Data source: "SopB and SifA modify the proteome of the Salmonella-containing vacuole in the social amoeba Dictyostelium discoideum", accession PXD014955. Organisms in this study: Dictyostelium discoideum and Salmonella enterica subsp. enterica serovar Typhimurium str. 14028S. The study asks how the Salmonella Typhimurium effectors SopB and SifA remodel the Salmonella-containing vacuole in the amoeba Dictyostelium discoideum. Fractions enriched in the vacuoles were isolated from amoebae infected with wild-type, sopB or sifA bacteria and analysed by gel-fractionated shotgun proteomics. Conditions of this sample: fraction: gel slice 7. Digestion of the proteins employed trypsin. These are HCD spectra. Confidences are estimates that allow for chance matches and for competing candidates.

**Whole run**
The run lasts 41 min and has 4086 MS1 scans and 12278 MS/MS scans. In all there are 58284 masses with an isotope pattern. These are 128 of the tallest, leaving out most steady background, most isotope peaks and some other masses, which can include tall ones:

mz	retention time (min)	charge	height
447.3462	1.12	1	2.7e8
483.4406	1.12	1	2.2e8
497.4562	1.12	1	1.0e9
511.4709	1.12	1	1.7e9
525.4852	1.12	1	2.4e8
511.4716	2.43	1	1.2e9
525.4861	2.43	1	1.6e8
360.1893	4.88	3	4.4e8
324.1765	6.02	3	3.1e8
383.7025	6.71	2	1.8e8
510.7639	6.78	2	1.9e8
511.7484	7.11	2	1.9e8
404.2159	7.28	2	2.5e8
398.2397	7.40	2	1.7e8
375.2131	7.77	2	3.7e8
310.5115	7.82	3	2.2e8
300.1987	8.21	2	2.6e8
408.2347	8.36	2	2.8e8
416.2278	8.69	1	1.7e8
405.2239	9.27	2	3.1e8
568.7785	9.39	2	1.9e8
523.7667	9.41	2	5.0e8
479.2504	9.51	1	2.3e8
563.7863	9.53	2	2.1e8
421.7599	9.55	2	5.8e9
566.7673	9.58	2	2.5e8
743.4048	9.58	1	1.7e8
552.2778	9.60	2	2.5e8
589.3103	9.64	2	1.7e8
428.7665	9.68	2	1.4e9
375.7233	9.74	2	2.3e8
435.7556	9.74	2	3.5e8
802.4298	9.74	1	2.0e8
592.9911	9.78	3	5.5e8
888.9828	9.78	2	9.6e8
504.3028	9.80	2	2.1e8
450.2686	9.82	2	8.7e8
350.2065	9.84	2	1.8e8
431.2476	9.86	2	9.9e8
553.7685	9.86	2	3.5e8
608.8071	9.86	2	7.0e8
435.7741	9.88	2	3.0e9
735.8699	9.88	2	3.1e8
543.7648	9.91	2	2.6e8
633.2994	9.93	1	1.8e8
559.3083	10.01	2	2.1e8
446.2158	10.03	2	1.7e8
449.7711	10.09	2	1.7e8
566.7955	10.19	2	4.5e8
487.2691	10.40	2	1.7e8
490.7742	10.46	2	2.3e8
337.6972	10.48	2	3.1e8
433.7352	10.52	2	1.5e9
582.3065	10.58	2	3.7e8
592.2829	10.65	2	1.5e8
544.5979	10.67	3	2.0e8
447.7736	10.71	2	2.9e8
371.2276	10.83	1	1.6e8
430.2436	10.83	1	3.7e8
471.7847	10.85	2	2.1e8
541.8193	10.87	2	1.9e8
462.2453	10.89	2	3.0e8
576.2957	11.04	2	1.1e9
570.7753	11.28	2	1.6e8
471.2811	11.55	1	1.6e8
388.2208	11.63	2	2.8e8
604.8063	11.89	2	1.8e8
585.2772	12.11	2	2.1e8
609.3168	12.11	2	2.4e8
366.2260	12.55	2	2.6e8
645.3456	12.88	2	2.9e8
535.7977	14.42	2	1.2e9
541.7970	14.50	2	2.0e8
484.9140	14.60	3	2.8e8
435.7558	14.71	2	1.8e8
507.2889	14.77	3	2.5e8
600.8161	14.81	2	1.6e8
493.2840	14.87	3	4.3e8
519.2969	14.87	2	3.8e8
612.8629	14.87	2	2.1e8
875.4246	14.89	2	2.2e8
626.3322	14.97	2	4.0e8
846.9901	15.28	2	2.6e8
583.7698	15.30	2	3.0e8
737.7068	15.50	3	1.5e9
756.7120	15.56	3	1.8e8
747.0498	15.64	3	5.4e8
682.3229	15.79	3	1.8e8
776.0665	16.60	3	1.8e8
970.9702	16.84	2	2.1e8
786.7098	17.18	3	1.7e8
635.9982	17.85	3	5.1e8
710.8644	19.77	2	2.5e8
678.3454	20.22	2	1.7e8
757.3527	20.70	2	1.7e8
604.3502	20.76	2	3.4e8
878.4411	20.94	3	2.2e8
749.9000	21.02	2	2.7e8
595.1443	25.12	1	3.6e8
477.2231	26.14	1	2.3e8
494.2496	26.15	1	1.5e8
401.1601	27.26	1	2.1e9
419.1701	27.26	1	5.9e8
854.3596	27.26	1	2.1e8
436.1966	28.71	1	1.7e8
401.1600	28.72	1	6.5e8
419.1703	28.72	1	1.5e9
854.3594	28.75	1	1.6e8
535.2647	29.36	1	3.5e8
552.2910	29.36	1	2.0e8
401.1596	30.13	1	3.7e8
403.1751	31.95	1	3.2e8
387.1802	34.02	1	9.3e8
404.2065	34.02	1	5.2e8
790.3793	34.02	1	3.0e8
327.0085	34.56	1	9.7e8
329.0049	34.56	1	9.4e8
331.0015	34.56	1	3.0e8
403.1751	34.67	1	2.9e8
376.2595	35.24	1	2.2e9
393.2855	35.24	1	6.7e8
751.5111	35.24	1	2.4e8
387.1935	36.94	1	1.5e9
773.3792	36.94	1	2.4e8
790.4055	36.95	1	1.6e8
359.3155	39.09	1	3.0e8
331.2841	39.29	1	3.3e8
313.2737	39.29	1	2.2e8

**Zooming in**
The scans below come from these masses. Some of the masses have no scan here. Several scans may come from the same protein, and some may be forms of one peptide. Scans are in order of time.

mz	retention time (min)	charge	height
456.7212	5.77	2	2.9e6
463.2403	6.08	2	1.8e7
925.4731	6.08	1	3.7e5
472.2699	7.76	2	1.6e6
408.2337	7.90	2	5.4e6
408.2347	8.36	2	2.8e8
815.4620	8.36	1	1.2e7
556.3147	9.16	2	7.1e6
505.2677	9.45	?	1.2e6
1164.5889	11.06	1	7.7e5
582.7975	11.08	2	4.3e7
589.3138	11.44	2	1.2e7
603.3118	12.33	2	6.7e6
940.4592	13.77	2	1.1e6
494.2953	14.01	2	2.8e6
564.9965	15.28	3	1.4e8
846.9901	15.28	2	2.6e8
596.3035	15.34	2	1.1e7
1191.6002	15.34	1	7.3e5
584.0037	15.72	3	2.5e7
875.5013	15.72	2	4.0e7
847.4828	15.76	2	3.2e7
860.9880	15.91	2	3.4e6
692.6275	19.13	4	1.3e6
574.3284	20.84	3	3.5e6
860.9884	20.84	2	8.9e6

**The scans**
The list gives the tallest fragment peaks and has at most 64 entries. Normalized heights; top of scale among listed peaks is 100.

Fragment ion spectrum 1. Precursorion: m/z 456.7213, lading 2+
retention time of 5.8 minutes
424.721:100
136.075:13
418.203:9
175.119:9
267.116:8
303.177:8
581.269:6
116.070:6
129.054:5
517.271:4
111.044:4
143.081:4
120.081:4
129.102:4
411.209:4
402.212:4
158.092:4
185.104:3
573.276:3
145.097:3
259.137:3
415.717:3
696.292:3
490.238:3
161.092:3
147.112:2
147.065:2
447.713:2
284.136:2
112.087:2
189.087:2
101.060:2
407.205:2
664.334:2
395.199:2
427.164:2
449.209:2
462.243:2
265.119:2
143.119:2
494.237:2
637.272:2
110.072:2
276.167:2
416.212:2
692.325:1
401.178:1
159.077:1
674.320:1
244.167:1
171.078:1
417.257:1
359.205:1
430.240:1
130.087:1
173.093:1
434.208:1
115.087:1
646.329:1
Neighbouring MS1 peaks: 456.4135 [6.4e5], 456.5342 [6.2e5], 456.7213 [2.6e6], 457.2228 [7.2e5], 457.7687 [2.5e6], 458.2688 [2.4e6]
Peak identities: y1+ at 175.12; y2+ at 276.17; y4+ at 494.24; y5+ at 581.27; b1+ at 185.10; b4+ at 490.24; b5+ at 637.27; y1-NH3+ at 158.09; y2-NH3+ at 259.14; y3-CH4SO+ at 359.21; y4-CH4SO+ at 430.24; y5-CH4SO+ at 517.27; y6-CH4SO+ at 664.33; b5-CH4SO+ at 573.28; b6-CH4SO+ at 674.32; a4+ at 462.24; precursor-CH4SO++ at 424.72; precursor-H2O++ at 447.71; immonium R-NH3 at 112.09; immonium F at 120.08
Ranking:
- (fo)-RFSAM(ox)TR	long shot, 35%
Source protein: Probable malate dehydrogenase 2, mitochondrial (mdhB, Q54D04), if the peptide is right

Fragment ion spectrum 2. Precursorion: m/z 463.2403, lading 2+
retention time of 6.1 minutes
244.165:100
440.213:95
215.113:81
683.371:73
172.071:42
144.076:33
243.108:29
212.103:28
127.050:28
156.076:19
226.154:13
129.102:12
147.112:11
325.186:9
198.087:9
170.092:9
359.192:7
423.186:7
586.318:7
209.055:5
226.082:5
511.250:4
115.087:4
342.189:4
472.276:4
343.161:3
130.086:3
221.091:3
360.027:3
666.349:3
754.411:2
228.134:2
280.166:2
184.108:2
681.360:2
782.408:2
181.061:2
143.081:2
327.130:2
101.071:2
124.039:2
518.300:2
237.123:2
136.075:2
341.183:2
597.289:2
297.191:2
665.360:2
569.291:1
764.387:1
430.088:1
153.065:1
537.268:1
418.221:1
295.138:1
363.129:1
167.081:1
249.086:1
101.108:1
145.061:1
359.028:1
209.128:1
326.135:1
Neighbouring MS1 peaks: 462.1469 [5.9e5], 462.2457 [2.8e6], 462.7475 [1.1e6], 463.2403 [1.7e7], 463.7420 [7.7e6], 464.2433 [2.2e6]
Peak identities: y1+ at 147.11; y2+ at 244.17; y3+ at 359.19; y4+ at 472.28; y5+ at 586.32; y6+ at 683.37; y6++ at 342.19; y7+ at 754.41; b1+ at 172.07; b2+ at 243.11; y1-H2O+ at 129.10; y1-NH3+ at 130.09; y2-H2O+ at 226.15; y3-H2O+ at 341.18; y5-NH3+ at 569.29; y6-H2O+ at 665.36; y6-NH3+ at 666.35; b2-NH3+ at 226.08; a1+ at 144.08; a2+ at 215.11; internal PN-CO at 184.11; internal PN at 212.10; internal NI at 228.13; internal PNI at 325.19; internal NID at 343.16; internal PNID at 440.21; internal PNIDP at 537.27; immonium K at 101.11
Ranking:
- (cam)-NAPNIDPK	very likely, 85%
Source protein: Probable malate dehydrogenase 2, mitochondrial (mdhB, Q54D04)

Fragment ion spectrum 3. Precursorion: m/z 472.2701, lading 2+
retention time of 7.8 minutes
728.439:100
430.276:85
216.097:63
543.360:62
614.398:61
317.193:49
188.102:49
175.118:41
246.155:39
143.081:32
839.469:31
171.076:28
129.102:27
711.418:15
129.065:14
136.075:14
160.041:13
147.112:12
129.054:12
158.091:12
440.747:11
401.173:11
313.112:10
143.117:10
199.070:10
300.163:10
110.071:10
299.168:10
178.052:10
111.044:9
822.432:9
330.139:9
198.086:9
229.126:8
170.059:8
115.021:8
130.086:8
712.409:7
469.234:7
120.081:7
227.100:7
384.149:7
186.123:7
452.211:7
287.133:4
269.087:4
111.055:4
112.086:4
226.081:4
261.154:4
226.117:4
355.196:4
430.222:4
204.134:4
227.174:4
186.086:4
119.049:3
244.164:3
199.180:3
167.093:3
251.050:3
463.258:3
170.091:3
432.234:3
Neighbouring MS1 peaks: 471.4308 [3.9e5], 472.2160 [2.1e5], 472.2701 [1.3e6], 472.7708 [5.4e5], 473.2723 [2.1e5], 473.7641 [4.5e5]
Peak identities: y1+ at 175.12; y2+ at 246.16; y3+ at 317.19; y4+ at 430.28; y5+ at 543.36; y6+ at 614.40; y7+ at 728.44; b2+ at 216.10; b3+ at 330.14; b4+ at 401.17; y1-NH3+ at 158.09; y2-NH3+ at 229.13; y3-NH3+ at 300.16; y7-NH3+ at 711.42; b2-H2O+ at 198.09; b2-NH3+ at 199.07; b3-NH3+ at 313.11; b4-NH3+ at 384.15; a2+ at 188.10; internal AA at 143.08; internal NA at 186.09; internal LI-CO at 199.18; internal LI at 227.17; internal TNA at 287.13; immonium R-NH3 at 112.09
Ranking:
- NTNALIAAR	near certain, 99%
Source protein: Probable malate dehydrogenase 2, mitochondrial (mdhB, Q54D04)

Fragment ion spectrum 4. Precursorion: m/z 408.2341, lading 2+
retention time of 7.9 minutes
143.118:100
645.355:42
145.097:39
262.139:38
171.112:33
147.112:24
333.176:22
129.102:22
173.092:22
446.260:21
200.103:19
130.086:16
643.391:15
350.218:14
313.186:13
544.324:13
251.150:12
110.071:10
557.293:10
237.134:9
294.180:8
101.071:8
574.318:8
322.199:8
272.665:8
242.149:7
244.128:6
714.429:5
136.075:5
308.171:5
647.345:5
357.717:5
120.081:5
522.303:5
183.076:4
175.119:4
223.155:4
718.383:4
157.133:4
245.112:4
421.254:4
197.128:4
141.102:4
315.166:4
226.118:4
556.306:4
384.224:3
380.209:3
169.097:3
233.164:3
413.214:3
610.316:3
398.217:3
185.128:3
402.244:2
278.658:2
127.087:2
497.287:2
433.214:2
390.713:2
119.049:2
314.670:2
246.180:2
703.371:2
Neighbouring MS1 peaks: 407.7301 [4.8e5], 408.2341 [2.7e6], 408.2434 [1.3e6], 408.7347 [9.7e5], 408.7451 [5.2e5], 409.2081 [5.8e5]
Peak identities: y1+ at 147.11; y2+ at 262.14; y3+ at 333.18; y4+ at 446.26; y5+ at 574.32; y6+ at 645.36; b2+ at 171.11; b3+ at 242.15; y1-H2O+ at 129.10; y1-NH3+ at 130.09; y2-H2O+ at 244.13; y2-NH3+ at 245.11; y3-H2O+ at 315.17; y5-H2O+ at 556.31; y5-NH3+ at 557.29; y5-H2O++ at 278.66; y6-NH3++ at 314.67; a2+ at 143.12; internal LA-CO at 157.13; internal LA at 185.13; internal AQ at 200.10; internal LAQ at 313.19; internal AQLA at 384.22; immonium Q at 101.07
Ranking:
- GLAQLADK	near certain, 99%
Source protein: Probable malate dehydrogenase 2, mitochondrial (mdhB, Q54D04)

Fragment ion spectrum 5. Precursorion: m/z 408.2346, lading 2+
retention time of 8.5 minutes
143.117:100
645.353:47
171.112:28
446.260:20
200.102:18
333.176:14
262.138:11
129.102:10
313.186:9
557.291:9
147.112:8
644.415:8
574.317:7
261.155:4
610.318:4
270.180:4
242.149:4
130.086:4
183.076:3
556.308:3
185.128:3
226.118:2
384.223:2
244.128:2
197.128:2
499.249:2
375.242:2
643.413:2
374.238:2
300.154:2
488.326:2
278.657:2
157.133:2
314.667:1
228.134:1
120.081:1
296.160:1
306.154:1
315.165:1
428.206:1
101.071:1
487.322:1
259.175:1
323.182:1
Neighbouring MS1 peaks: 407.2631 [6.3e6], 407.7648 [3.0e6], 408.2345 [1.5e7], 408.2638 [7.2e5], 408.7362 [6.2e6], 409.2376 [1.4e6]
Same precursor as scan 4. Shared peaks include scan 4's b2+, b3+, y1+, y2+, y3+, y4+, y5+ and y6+.
Peak identities: y1+ at 147.11; y2+ at 262.14; y3+ at 333.18; y4+ at 446.26; y5+ at 574.32; y6+ at 645.35; y6++ at 323.18; b2+ at 171.11; b3+ at 242.15; y1-H2O+ at 129.10; y1-NH3+ at 130.09; y2-H2O+ at 244.13; y3-H2O+ at 315.17; y5-H2O+ at 556.31; y5-NH3+ at 557.29; y5-H2O++ at 278.66; y6-NH3++ at 314.67; a2+ at 143.12; internal LA-CO at 157.13; internal LA at 185.13; internal AQ at 200.10; internal LAD at 300.15; internal LAQ at 313.19; internal AQLA at 384.22; immonium Q at 101.07
Ranking:
- GLAQLADK	near certain, 99%
Source protein: Probable malate dehydrogenase 2, mitochondrial (mdhB, Q54D04)

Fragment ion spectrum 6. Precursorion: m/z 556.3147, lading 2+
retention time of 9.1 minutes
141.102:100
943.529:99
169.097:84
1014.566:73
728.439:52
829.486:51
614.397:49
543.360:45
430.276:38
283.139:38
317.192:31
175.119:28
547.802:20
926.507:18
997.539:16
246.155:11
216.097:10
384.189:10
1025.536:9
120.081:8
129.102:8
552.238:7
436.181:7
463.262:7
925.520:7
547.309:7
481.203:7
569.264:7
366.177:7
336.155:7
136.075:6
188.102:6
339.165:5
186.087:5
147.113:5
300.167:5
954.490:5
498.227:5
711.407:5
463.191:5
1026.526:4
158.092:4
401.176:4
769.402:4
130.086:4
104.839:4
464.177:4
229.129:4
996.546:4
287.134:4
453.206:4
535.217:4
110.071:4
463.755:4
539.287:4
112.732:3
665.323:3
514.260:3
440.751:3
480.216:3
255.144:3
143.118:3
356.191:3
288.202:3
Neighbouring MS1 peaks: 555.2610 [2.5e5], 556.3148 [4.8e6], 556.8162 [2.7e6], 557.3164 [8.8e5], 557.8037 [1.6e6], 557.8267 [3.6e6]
Compared with scan 3, the neutral mass is about 168.09 Da heavier. Recurring here: scan 3's y1+, y2+, y3+, y4+, y5+, y6+ and y7+. Moved by the same mass: scan 3's b2+ to 384.19 (b4+ here), b3+ to 498.23 (b5+ here), b4+ to 569.26 (b6+ here).
Peak identities: y1+ at 175.12; y2+ at 246.16; y3+ at 317.19; y4+ at 430.28; y5+ at 543.36; y6+ at 614.40; y7+ at 728.44; y8+ at 829.49; y9+ at 943.53; y10+ at 1014.57; b2+ at 169.10; b3+ at 283.14; b4+ at 384.19; b5+ at 498.23; b6+ at 569.26; y1-NH3+ at 158.09; y2-NH3+ at 229.13; y3-NH3+ at 300.17; y7-NH3+ at 711.41; y9-H2O+ at 925.52; y9-NH3+ at 926.51; y9-H2O++ at 463.26; y9-NH3++ at 463.76; y10-NH3+ at 997.54; b4-H2O+ at 366.18; b5-H2O+ at 480.22; b5-NH3+ at 481.20; b6-NH3+ at 552.24; b7-NH3+ at 665.32; a2+ at 141.10; a3+ at 255.14; a4+ at 356.19; precursor-H2O++ at 547.31; precursor-NH3++ at 547.80; internal AN at 186.09; internal NT-CO at 188.10; internal NT at 216.10; internal ANT at 287.13; internal ANTN at 401.18
Ranking:
- PANTNALIAAR	near certain, 99%
Source protein: Probable malate dehydrogenase 2, mitochondrial (mdhB, Q54D04)

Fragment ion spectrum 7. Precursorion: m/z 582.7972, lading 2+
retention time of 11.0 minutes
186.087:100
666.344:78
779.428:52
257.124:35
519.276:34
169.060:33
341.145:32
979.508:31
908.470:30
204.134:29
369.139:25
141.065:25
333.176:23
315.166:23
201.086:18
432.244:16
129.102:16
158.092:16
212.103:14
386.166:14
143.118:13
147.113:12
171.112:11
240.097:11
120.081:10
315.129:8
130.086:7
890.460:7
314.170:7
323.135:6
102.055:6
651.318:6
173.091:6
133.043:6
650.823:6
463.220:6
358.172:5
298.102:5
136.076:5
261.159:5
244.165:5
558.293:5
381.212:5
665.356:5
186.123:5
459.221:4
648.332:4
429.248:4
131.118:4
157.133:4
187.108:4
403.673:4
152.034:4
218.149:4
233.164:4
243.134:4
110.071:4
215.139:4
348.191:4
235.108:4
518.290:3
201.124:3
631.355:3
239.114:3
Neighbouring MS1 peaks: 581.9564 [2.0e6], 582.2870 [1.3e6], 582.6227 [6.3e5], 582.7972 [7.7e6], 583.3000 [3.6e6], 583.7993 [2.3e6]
Peak identities: y1+ at 147.11; y2+ at 204.13; y3+ at 333.18; y4+ at 432.24; y5+ at 519.28; y6+ at 666.34; y7+ at 779.43; y8+ at 908.47; y9+ at 979.51; b2+ at 186.09; b3+ at 257.12; b4+ at 386.17; y1-H2O+ at 129.10; y1-NH3+ at 130.09; y2-H2O+ at 186.12; y2-NH3+ at 187.11; y3-H2O+ at 315.17; y6-H2O+ at 648.33; y7-H2O++ at 381.21; y8-H2O+ at 890.46; b2-NH3+ at 169.06; b3-H2O+ at 239.11; b3-NH3+ at 240.10; b4-NH3+ at 369.14; a2+ at 158.09; a4+ at 358.17; internal AE-CO at 173.09; internal AE at 201.09; internal EI-CO at 215.14; internal IF-CO at 233.16; internal FS at 235.11; internal EI at 243.13; internal IF at 261.16; internal AEI at 314.17; internal NAE at 315.13; internal IFS at 348.19; internal FSVQ(deam) at 463.22; immonium E at 102.06; immonium F at 120.08
Ranking:
- ANAEIFSVQ(deam)GK	near certain, 99%
Source protein: Probable malate dehydrogenase 2, mitochondrial (mdhB, Q54D04)

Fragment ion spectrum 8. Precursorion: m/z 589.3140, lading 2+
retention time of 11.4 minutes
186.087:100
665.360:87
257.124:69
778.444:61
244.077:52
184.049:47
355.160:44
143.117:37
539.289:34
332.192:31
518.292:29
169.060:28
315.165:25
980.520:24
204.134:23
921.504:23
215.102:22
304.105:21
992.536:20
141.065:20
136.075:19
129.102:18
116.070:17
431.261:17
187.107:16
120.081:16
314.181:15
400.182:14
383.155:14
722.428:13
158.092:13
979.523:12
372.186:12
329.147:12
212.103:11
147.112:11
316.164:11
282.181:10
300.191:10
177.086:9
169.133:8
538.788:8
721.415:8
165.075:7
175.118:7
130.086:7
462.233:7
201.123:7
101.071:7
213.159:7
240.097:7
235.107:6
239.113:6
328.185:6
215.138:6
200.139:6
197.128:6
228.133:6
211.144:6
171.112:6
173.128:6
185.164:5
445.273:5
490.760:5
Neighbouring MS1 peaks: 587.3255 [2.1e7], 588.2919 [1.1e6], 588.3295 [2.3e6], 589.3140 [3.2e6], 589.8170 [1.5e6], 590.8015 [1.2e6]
Against scan 7, this peptide measures about 13.03 Da heavier. The peaks in common include scan 7's b2+, b3+, y1+ and y2+. Moved by the same mass: that scan's y8+ to 921.50, y9+ to 992.54.
Peak identities: y1+ at 147.11; y2+ at 204.13; y3+ at 332.19; y4+ at 431.26; y5+ at 518.29; y6+ at 665.36; y7+ at 778.44; y8+ at 921.50; y9+ at 992.54; b2+ at 186.09; b3+ at 257.12; b4+ at 400.18; y1-H2O+ at 129.10; y1-NH3+ at 130.09; y2-NH3+ at 187.11; y3-H2O+ at 314.18; y3-NH3+ at 315.17; b2-NH3+ at 169.06; b3-H2O+ at 239.11; b3-NH3+ at 240.10; b4-NH3+ at 383.16; a2+ at 158.09; a4+ at 372.19; internal VQ-CO at 200.14; internal AE(me) at 215.10; internal VQ at 228.13; internal FS at 235.11; internal AE(me)I at 328.19; internal NAE(me) at 329.15; internal FSVQ at 462.23; immonium Q at 101.07; immonium F at 120.08
Ranking:
- ANAE(me)IFSVQGK	very likely, 90%
Source protein: Probable malate dehydrogenase 2, mitochondrial (mdhB, Q54D04)

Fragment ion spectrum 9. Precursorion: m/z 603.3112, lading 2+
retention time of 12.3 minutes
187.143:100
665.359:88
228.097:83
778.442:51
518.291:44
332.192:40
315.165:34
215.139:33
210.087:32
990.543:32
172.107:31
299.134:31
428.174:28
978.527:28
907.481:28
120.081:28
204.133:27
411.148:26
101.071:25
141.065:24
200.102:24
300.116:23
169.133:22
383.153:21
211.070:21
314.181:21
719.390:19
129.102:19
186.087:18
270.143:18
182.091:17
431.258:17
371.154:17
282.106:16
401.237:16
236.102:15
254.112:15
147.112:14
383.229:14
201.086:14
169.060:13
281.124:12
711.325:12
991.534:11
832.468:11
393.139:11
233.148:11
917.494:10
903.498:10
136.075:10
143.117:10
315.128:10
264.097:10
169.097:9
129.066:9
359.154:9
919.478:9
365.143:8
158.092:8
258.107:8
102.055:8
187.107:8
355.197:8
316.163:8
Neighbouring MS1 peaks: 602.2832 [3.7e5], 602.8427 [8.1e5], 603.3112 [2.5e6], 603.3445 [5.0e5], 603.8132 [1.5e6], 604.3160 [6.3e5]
Relative to scan 8, the neutral mass is about 27.99 Da heavier. Shared peaks include scan 8's y1+, y2+, y3+, y4+, y5+, y6+ and y7+. Shifted by that mass: scan 8's b4+ to 428.17.
Peak identities: y1+ at 147.11; y2+ at 204.13; y3+ at 332.19; y4+ at 431.26; y5+ at 518.29; y6+ at 665.36; y7+ at 778.44; y8+ at 907.48; y9+ at 978.53; b2+ at 228.10; b3+ at 299.13; b4+ at 428.17; y1-H2O+ at 129.10; y2-NH3+ at 187.11; y3-H2O+ at 314.18; y3-NH3+ at 315.17; b2-H2O+ at 210.09; b2-NH3+ at 211.07; b3-H2O+ at 281.12; b3-NH3+ at 282.11; b4-NH3+ at 411.15; a2+ at 200.10; internal NA-CO at 158.09; internal NA at 186.09; internal AE at 201.09; internal NAE at 315.13; immonium Q at 101.07; immonium E at 102.06; immonium F at 120.08
Ranking:
- (ac)-ANAEIFSVQGK	toss-up, 55%
Source protein: Probable malate dehydrogenase 2, mitochondrial (mdhB, Q54D04), if the peptide is right

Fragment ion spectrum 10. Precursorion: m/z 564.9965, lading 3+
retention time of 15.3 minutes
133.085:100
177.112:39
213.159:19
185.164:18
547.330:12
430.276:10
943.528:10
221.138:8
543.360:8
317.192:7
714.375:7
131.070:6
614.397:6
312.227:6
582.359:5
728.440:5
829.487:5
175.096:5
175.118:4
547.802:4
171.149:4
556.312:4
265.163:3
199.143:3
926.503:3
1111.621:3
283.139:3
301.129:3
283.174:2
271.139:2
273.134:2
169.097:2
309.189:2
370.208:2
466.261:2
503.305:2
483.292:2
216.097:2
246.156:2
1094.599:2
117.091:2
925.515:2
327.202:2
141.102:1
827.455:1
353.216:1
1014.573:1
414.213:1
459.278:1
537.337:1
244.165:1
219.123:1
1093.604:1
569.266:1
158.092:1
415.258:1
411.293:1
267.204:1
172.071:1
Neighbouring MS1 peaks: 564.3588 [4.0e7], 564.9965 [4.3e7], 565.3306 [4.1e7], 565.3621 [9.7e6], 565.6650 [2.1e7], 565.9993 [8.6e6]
Relative to scan 6, the neutral mass is about 581.35 Da heavier. The peaks in common include scan 6's y3+, y4+, y5+, y6+, y7+, y8+, y9+ and y10+.
Peak identities: y1+ at 175.12; y2+ at 246.16; y3+ at 317.19; y4+ at 430.28; y5+ at 543.36; y6+ at 614.40; y7+ at 728.44; y8+ at 829.49; y9+ at 943.53; y10+ at 1014.57; y11+ at 1111.62; y11++ at 556.31; b2+ at 213.16; b3+ at 312.23; b4+ at 411.29; b6+ at 582.36; y1-NH3+ at 158.09; y9-H2O+ at 925.52; y9-NH3+ at 926.50; y11-H2O+ at 1093.60; y11-NH3+ at 1094.60; y11-NH3++ at 547.80; a2+ at 185.16; internal VGN at 271.14; internal NPA at 283.14; internal VVGN at 370.21; internal PANTNA at 569.27
Ranking:
- VLVVGNPANTNALIAAR	near certain, 99%
Source protein: Probable malate dehydrogenase 2, mitochondrial (mdhB, Q54D04)

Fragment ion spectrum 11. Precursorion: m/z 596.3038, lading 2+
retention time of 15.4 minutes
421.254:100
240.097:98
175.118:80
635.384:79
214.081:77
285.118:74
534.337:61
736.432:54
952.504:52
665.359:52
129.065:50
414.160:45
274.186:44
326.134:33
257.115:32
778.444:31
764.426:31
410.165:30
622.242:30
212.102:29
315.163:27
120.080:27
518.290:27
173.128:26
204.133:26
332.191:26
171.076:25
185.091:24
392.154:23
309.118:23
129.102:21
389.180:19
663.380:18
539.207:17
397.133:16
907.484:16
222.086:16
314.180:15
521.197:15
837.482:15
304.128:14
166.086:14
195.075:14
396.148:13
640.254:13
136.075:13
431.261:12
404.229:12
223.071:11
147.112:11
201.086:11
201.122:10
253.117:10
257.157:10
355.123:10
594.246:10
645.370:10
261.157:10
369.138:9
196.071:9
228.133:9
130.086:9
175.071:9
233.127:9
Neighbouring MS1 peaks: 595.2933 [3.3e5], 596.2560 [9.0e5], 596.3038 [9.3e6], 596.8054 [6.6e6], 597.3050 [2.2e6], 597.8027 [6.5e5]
Against scan 8, the neutral mass is about 13.98 Da heavier. Shared peaks include scan 8's y1+, y2+, y3+, y4+, y5+, y6+ and y7+. Shifted by that mass: scan 8's b4+ to 414.16.
Peak identities: y1+ at 147.11; y2+ at 204.13; y3+ at 332.19; y4+ at 431.26; y5+ at 518.29; y6+ at 665.36; y7+ at 778.44; y8+ at 907.48; b2+ at 214.08; b3+ at 285.12; b4+ at 414.16; y1-H2O+ at 129.10; y1-NH3+ at 130.09; y3-H2O+ at 314.18; y3-NH3+ at 315.16; b2-H2O+ at 196.07; b4-H2O+ at 396.15; b4-NH3+ at 397.13; immonium F at 120.08
Ranking:
- (fo)-ANAEIFSVQGK	very likely, 85%
Source protein: Probable malate dehydrogenase 2, mitochondrial (mdhB, Q54D04)

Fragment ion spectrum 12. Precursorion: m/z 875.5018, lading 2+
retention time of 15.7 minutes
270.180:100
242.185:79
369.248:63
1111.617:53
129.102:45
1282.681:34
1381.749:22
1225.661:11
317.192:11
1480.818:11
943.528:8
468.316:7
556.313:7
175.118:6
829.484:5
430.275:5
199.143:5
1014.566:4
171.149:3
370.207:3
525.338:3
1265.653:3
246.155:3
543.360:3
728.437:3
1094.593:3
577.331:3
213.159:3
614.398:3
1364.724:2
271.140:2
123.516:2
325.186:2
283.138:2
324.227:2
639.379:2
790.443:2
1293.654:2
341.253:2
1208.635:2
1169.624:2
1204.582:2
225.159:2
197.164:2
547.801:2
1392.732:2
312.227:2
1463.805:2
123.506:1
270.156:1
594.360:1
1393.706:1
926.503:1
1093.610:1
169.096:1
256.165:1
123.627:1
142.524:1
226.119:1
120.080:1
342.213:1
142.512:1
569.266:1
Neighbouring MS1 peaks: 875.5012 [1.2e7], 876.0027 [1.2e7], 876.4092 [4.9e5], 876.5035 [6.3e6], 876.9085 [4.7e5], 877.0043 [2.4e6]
Relative to scan 10, this peptide measures about 57.02 Da heavier. The peaks in common include that scan's y5+, y6+, y7+, y8+, y9+, y10+, y11+ and y11++. Shifted by that mass: that scan's b2+ to 270.18, b3+ to 369.25, b4+ to 468.32, b6+ to 639.38.
Peak identities: y1+ at 175.12; y2+ at 246.16; y3+ at 317.19; y4+ at 430.28; y5+ at 543.36; y6+ at 614.40; y7+ at 728.44; y8+ at 829.48; y9+ at 943.53; y10+ at 1014.57; y11+ at 1111.62; y11++ at 556.31; y12+ at 1225.66; y13+ at 1282.68; y14+ at 1381.75; y15+ at 1480.82; b2+ at 270.18; b3+ at 369.25; b4+ at 468.32; b5+ at 525.34; b6+ at 639.38; y9-NH3+ at 926.50; y11-H2O+ at 1093.61; y11-NH3+ at 1094.59; y11-NH3++ at 547.80; y12-NH3+ at 1208.64; y13-NH3+ at 1265.65; y14-NH3+ at 1364.72; b8-NH3+ at 790.44; a1+ at 129.10; a2+ at 242.19; a3+ at 341.25; internal PA at 169.10; internal VV-CO at 171.15; internal VV at 199.14; internal LV at 213.16; internal VVG at 256.17; internal VGN at 271.14; internal NPA at 283.14; internal LVV at 312.23; internal VVGN at 370.21; internal PANTNA at 569.27
Ranking:
- (cam)-VLVVGNPANTNALIAAR	likely, 70%
Source protein: Probable malate dehydrogenase 2, mitochondrial (mdhB, Q54D04), if the peptide is right

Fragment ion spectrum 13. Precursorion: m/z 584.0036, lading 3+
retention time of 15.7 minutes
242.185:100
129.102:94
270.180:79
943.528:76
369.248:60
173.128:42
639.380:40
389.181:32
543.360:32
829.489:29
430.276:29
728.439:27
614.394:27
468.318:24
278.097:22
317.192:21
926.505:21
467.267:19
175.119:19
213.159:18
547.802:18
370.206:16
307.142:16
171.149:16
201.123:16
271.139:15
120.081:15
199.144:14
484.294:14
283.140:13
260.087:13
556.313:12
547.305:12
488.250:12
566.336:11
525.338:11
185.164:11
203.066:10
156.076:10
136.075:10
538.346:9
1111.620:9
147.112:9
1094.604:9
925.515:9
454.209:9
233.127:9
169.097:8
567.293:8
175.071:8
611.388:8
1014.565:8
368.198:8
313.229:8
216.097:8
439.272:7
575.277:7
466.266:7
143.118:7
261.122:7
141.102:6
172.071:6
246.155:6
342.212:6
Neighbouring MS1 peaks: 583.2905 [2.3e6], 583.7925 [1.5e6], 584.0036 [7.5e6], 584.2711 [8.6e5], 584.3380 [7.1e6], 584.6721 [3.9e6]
Relative to scan 10, this peptide measures about 57.02 Da heavier. The peaks in common include that scan's y5+, y6+, y7+, y8+, y9+, y10+, y11+ and y11++. Moved by the same mass: that scan's b2+ to 270.18, b3+ to 369.25, b4+ to 468.32, b6+ to 639.38.
Peak identities: y1+ at 175.12; y2+ at 246.16; y3+ at 317.19; y4+ at 430.28; y5+ at 543.36; y6+ at 614.39; y7+ at 728.44; y8+ at 829.49; y9+ at 943.53; y10+ at 1014.57; y11+ at 1111.62; y11++ at 556.31; b2+ at 270.18; b3+ at 369.25; b4+ at 468.32; b5+ at 525.34; b6+ at 639.38; y9-H2O+ at 925.52; y9-NH3+ at 926.51; y11-H2O++ at 547.31; y11-NH3++ at 547.80; a1+ at 129.10; a2+ at 242.19; a6+ at 611.39; internal PA-CO at 141.10; internal PA at 169.10; internal VV-CO at 171.15; internal GN at 172.07; internal LV-CO at 185.16; internal VV at 199.14; internal LV at 213.16; internal NT at 216.10; internal VGN at 271.14; internal NPA at 283.14; internal VVGN at 370.21
Ranking:
- (cam)-VLVVGNPANTNALIAAR	likely, 70%
Source protein: Probable malate dehydrogenase 2, mitochondrial (mdhB, Q54D04), if the peptide is right

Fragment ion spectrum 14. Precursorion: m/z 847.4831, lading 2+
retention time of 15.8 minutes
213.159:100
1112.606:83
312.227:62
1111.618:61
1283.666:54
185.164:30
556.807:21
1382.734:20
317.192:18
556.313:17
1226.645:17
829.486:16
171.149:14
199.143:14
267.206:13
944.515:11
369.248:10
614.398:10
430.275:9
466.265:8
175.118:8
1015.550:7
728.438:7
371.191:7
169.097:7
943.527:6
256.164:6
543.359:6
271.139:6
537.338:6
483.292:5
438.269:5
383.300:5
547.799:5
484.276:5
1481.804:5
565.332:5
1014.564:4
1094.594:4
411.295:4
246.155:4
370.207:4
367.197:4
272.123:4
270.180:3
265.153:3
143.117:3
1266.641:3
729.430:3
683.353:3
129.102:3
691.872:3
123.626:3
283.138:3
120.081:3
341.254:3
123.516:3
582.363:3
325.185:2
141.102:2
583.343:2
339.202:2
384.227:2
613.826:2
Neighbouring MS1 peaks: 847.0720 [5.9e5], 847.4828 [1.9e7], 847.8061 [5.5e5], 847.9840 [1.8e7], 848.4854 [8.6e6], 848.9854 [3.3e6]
Compared with scan 10, the neutral mass is about 0.98 Da heavier. Shared peaks include scan 10's y5+, y6+, y7+, y8+, y9+, y10+, y11+ and y11++. Shifted by that mass: scan 10's b6+ to 583.34.
Peak identities: y1+ at 175.12; y2+ at 246.16; y3+ at 317.19; y4+ at 430.28; y5+ at 543.36; y6+ at 614.40; y7+ at 728.44; y8+ at 829.49; y9+ at 943.53; y10+ at 1014.56; y11+ at 1111.62; y11++ at 556.31; y12+ at 1226.65; y12++ at 613.83; y13+ at 1283.67; y14+ at 1382.73; y14++ at 691.87; y15+ at 1481.80; b2+ at 213.16; b3+ at 312.23; b4+ at 411.30; b6+ at 583.34; y11-NH3+ at 1094.59; y11-NH3++ at 547.80; y13-NH3+ at 1266.64; y14-NH3++ at 683.35; b6-H2O+ at 565.33; a2+ at 185.16; a4+ at 383.30; internal PA-CO at 141.10; internal PA at 169.10; internal VV-CO at 171.15; internal VV at 199.14; internal VVG at 256.16; internal VGN(deam) at 272.12; internal PAN at 283.14; internal LVVG at 369.25; internal VVGN(deam) at 371.19
Ranking:
- VLVVGN(deam)PANTNALIAAR	likely, 75%
- VLVVGNPAN(deam)TNALIAAR	long shot, 20%
Same sequence; the site is what is uncertain.
Source protein: Probable malate dehydrogenase 2, mitochondrial (mdhB, Q54D04)

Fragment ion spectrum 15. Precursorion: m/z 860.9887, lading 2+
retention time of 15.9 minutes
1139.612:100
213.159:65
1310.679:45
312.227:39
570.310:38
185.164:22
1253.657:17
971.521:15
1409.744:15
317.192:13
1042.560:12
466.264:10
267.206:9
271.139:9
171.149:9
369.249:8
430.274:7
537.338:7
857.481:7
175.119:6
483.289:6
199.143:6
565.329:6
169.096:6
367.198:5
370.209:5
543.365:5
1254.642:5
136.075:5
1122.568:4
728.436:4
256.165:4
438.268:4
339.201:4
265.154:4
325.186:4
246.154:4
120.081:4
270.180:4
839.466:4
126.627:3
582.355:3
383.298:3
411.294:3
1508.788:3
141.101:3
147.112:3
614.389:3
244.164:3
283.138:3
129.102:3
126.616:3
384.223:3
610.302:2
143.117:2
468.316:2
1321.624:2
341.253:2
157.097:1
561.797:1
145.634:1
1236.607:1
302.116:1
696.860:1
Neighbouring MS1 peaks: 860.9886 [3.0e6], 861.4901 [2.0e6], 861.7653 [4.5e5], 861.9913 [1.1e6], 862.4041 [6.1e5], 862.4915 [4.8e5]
Compared with scan 10, this peptide measures about 28.00 Da heavier. The peaks in common include that scan's b6+, y1+, y2+, y3+, y4+, y5+, y6+ and y7+. Moved by the same mass, divided by the ion's charge: scan 10's y8+ to 857.48, y9+ to 971.52, y10+ to 1042.56, y11+ to 1139.61, y11++ to 570.31.
Peak identities: y1+ at 175.12; y2+ at 246.15; y3+ at 317.19; y4+ at 430.27; y5+ at 543.37; y6+ at 614.39; y7+ at 728.44; y8+ at 857.48; y9+ at 971.52; y10+ at 1042.56; y11+ at 1139.61; y11++ at 570.31; y12+ at 1253.66; y13+ at 1310.68; y14+ at 1409.74; b2+ at 213.16; b3+ at 312.23; b4+ at 411.29; b5+ at 468.32; b6+ at 582.36; y8-H2O+ at 839.47; y11-NH3++ at 561.80; y14-NH3++ at 696.86; b6-NH3+ at 565.33; a2+ at 185.16; a4+ at 383.30; internal VG-CO at 129.10; internal PA-CO at 141.10; internal VG at 157.10; internal PA at 169.10; internal VV-CO at 171.15; internal VV at 199.14; internal VVG at 256.17; internal VGN at 271.14; internal NPA at 283.14; internal LVVG at 369.25; internal VVGN at 370.21
Ranking:
- VLVVGNPANT(fo)NALIAAR	very likely, 90%
Source protein: Probable malate dehydrogenase 2, mitochondrial (mdhB, Q54D04)

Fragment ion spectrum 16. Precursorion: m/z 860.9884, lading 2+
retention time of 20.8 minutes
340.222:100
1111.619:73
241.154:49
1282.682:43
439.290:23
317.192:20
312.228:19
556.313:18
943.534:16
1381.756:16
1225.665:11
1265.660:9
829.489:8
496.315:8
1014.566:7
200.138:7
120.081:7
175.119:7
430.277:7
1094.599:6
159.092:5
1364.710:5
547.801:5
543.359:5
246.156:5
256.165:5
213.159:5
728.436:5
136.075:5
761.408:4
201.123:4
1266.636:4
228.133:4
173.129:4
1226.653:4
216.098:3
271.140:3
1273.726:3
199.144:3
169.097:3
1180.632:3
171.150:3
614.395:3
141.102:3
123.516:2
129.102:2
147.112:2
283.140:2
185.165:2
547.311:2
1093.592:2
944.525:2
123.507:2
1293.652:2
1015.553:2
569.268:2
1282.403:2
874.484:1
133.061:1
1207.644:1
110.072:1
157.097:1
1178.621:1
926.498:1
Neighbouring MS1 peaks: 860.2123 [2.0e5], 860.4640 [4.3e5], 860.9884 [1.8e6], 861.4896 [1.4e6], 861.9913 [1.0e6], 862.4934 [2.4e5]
Same precursor as scan 15, but 5 min later. A modification may sit on another residue here, which would move the fragments between the two sites. Shared peaks include that scan's y1+, y2+, y3+, y4+, y5+, y6+ and y7+.
Peak identities: y1+ at 175.12; y2+ at 246.16; y3+ at 317.19; y4+ at 430.28; y5+ at 543.36; y6+ at 614.40; y7+ at 728.44; y8+ at 829.49; y9+ at 943.53; y10+ at 1014.57; y11+ at 1111.62; y11++ at 556.31; y12+ at 1225.67; y13+ at 1282.68; y14+ at 1381.76; b2+ at 241.15; b3+ at 340.22; b4+ at 439.29; b5+ at 496.32; b12+ at 1178.62; y9-NH3+ at 926.50; y11-NH3+ at 1094.60; y11-H2O++ at 547.31; y11-NH3++ at 547.80; y12-H2O+ at 1207.64; y13-NH3+ at 1265.66; b9-H2O+ at 874.48; a2+ at 213.16; a3+ at 312.23; internal VG-CO at 129.10; internal PA-CO at 141.10; internal VG at 157.10; internal PA at 169.10; internal VV-CO at 171.15; internal VV at 199.14; internal NT at 216.10; internal VVG at 256.17; internal VGN at 271.14; internal NPA at 283.14; internal PANTNA at 569.27
Ranking:
- (fo)-VLVVGNPANTNALIAAR	very likely, 85%
Source protein: Probable malate dehydrogenase 2, mitochondrial (mdhB, Q54D04)

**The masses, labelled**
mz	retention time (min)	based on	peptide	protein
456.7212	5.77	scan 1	(fo)-RFSAM(ox)TR (only a guess)	mdhB, if the peptide is right
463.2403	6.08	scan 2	(cam)-NAPNIDPK	mdhB
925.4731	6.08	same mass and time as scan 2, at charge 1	(cam)-NAPNIDPK	mdhB
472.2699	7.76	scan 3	NTNALIAAR	mdhB
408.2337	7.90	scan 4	GLAQLADK	mdhB
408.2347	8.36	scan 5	GLAQLADK	mdhB
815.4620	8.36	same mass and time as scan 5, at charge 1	GLAQLADK	mdhB
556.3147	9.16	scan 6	PANTNALIAAR	mdhB
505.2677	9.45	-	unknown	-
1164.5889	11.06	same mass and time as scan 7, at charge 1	ANAEIFSVQ(deam)GK	mdhB
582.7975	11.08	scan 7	ANAEIFSVQ(deam)GK	mdhB
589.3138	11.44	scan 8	ANAE(me)IFSVQGK	mdhB
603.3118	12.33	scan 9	(ac)-ANAEIFSVQGK (uncertain)	mdhB, if the peptide is right
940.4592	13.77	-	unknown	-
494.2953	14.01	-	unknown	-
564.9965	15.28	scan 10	VLVVGNPANTNALIAAR	mdhB
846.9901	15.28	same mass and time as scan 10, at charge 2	VLVVGNPANTNALIAAR	mdhB
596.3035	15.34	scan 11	(fo)-ANAEIFSVQGK	mdhB
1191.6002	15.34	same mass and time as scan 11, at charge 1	(fo)-ANAEIFSVQGK	mdhB
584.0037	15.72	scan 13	(cam)-VLVVGNPANTNALIAAR (uncertain)	mdhB, if the peptide is right
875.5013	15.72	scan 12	(cam)-VLVVGNPANTNALIAAR (uncertain)	mdhB, if the peptide is right
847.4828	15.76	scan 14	VLVVGN(deam)PANTNALIAAR (site uncertain)	mdhB
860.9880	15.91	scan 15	VLVVGNPANT(fo)NALIAAR	mdhB
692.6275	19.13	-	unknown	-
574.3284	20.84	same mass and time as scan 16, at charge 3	(fo)-VLVVGNPANTNALIAAR	mdhB
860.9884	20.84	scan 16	(fo)-VLVVGNPANTNALIAAR	mdhB

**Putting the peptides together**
- Scans 2, 3, 4, 5, 6, 7, 8, 10, 11, 14, 15 and 16: 6 peptides of Probable malate dehydrogenase 2, mitochondrial (mdhB, Q54D04). These scans cover residues 124-134, 147-171 and 184-191 of its 348 residues. Scans 1, 9, 12 and 13 may belong here too.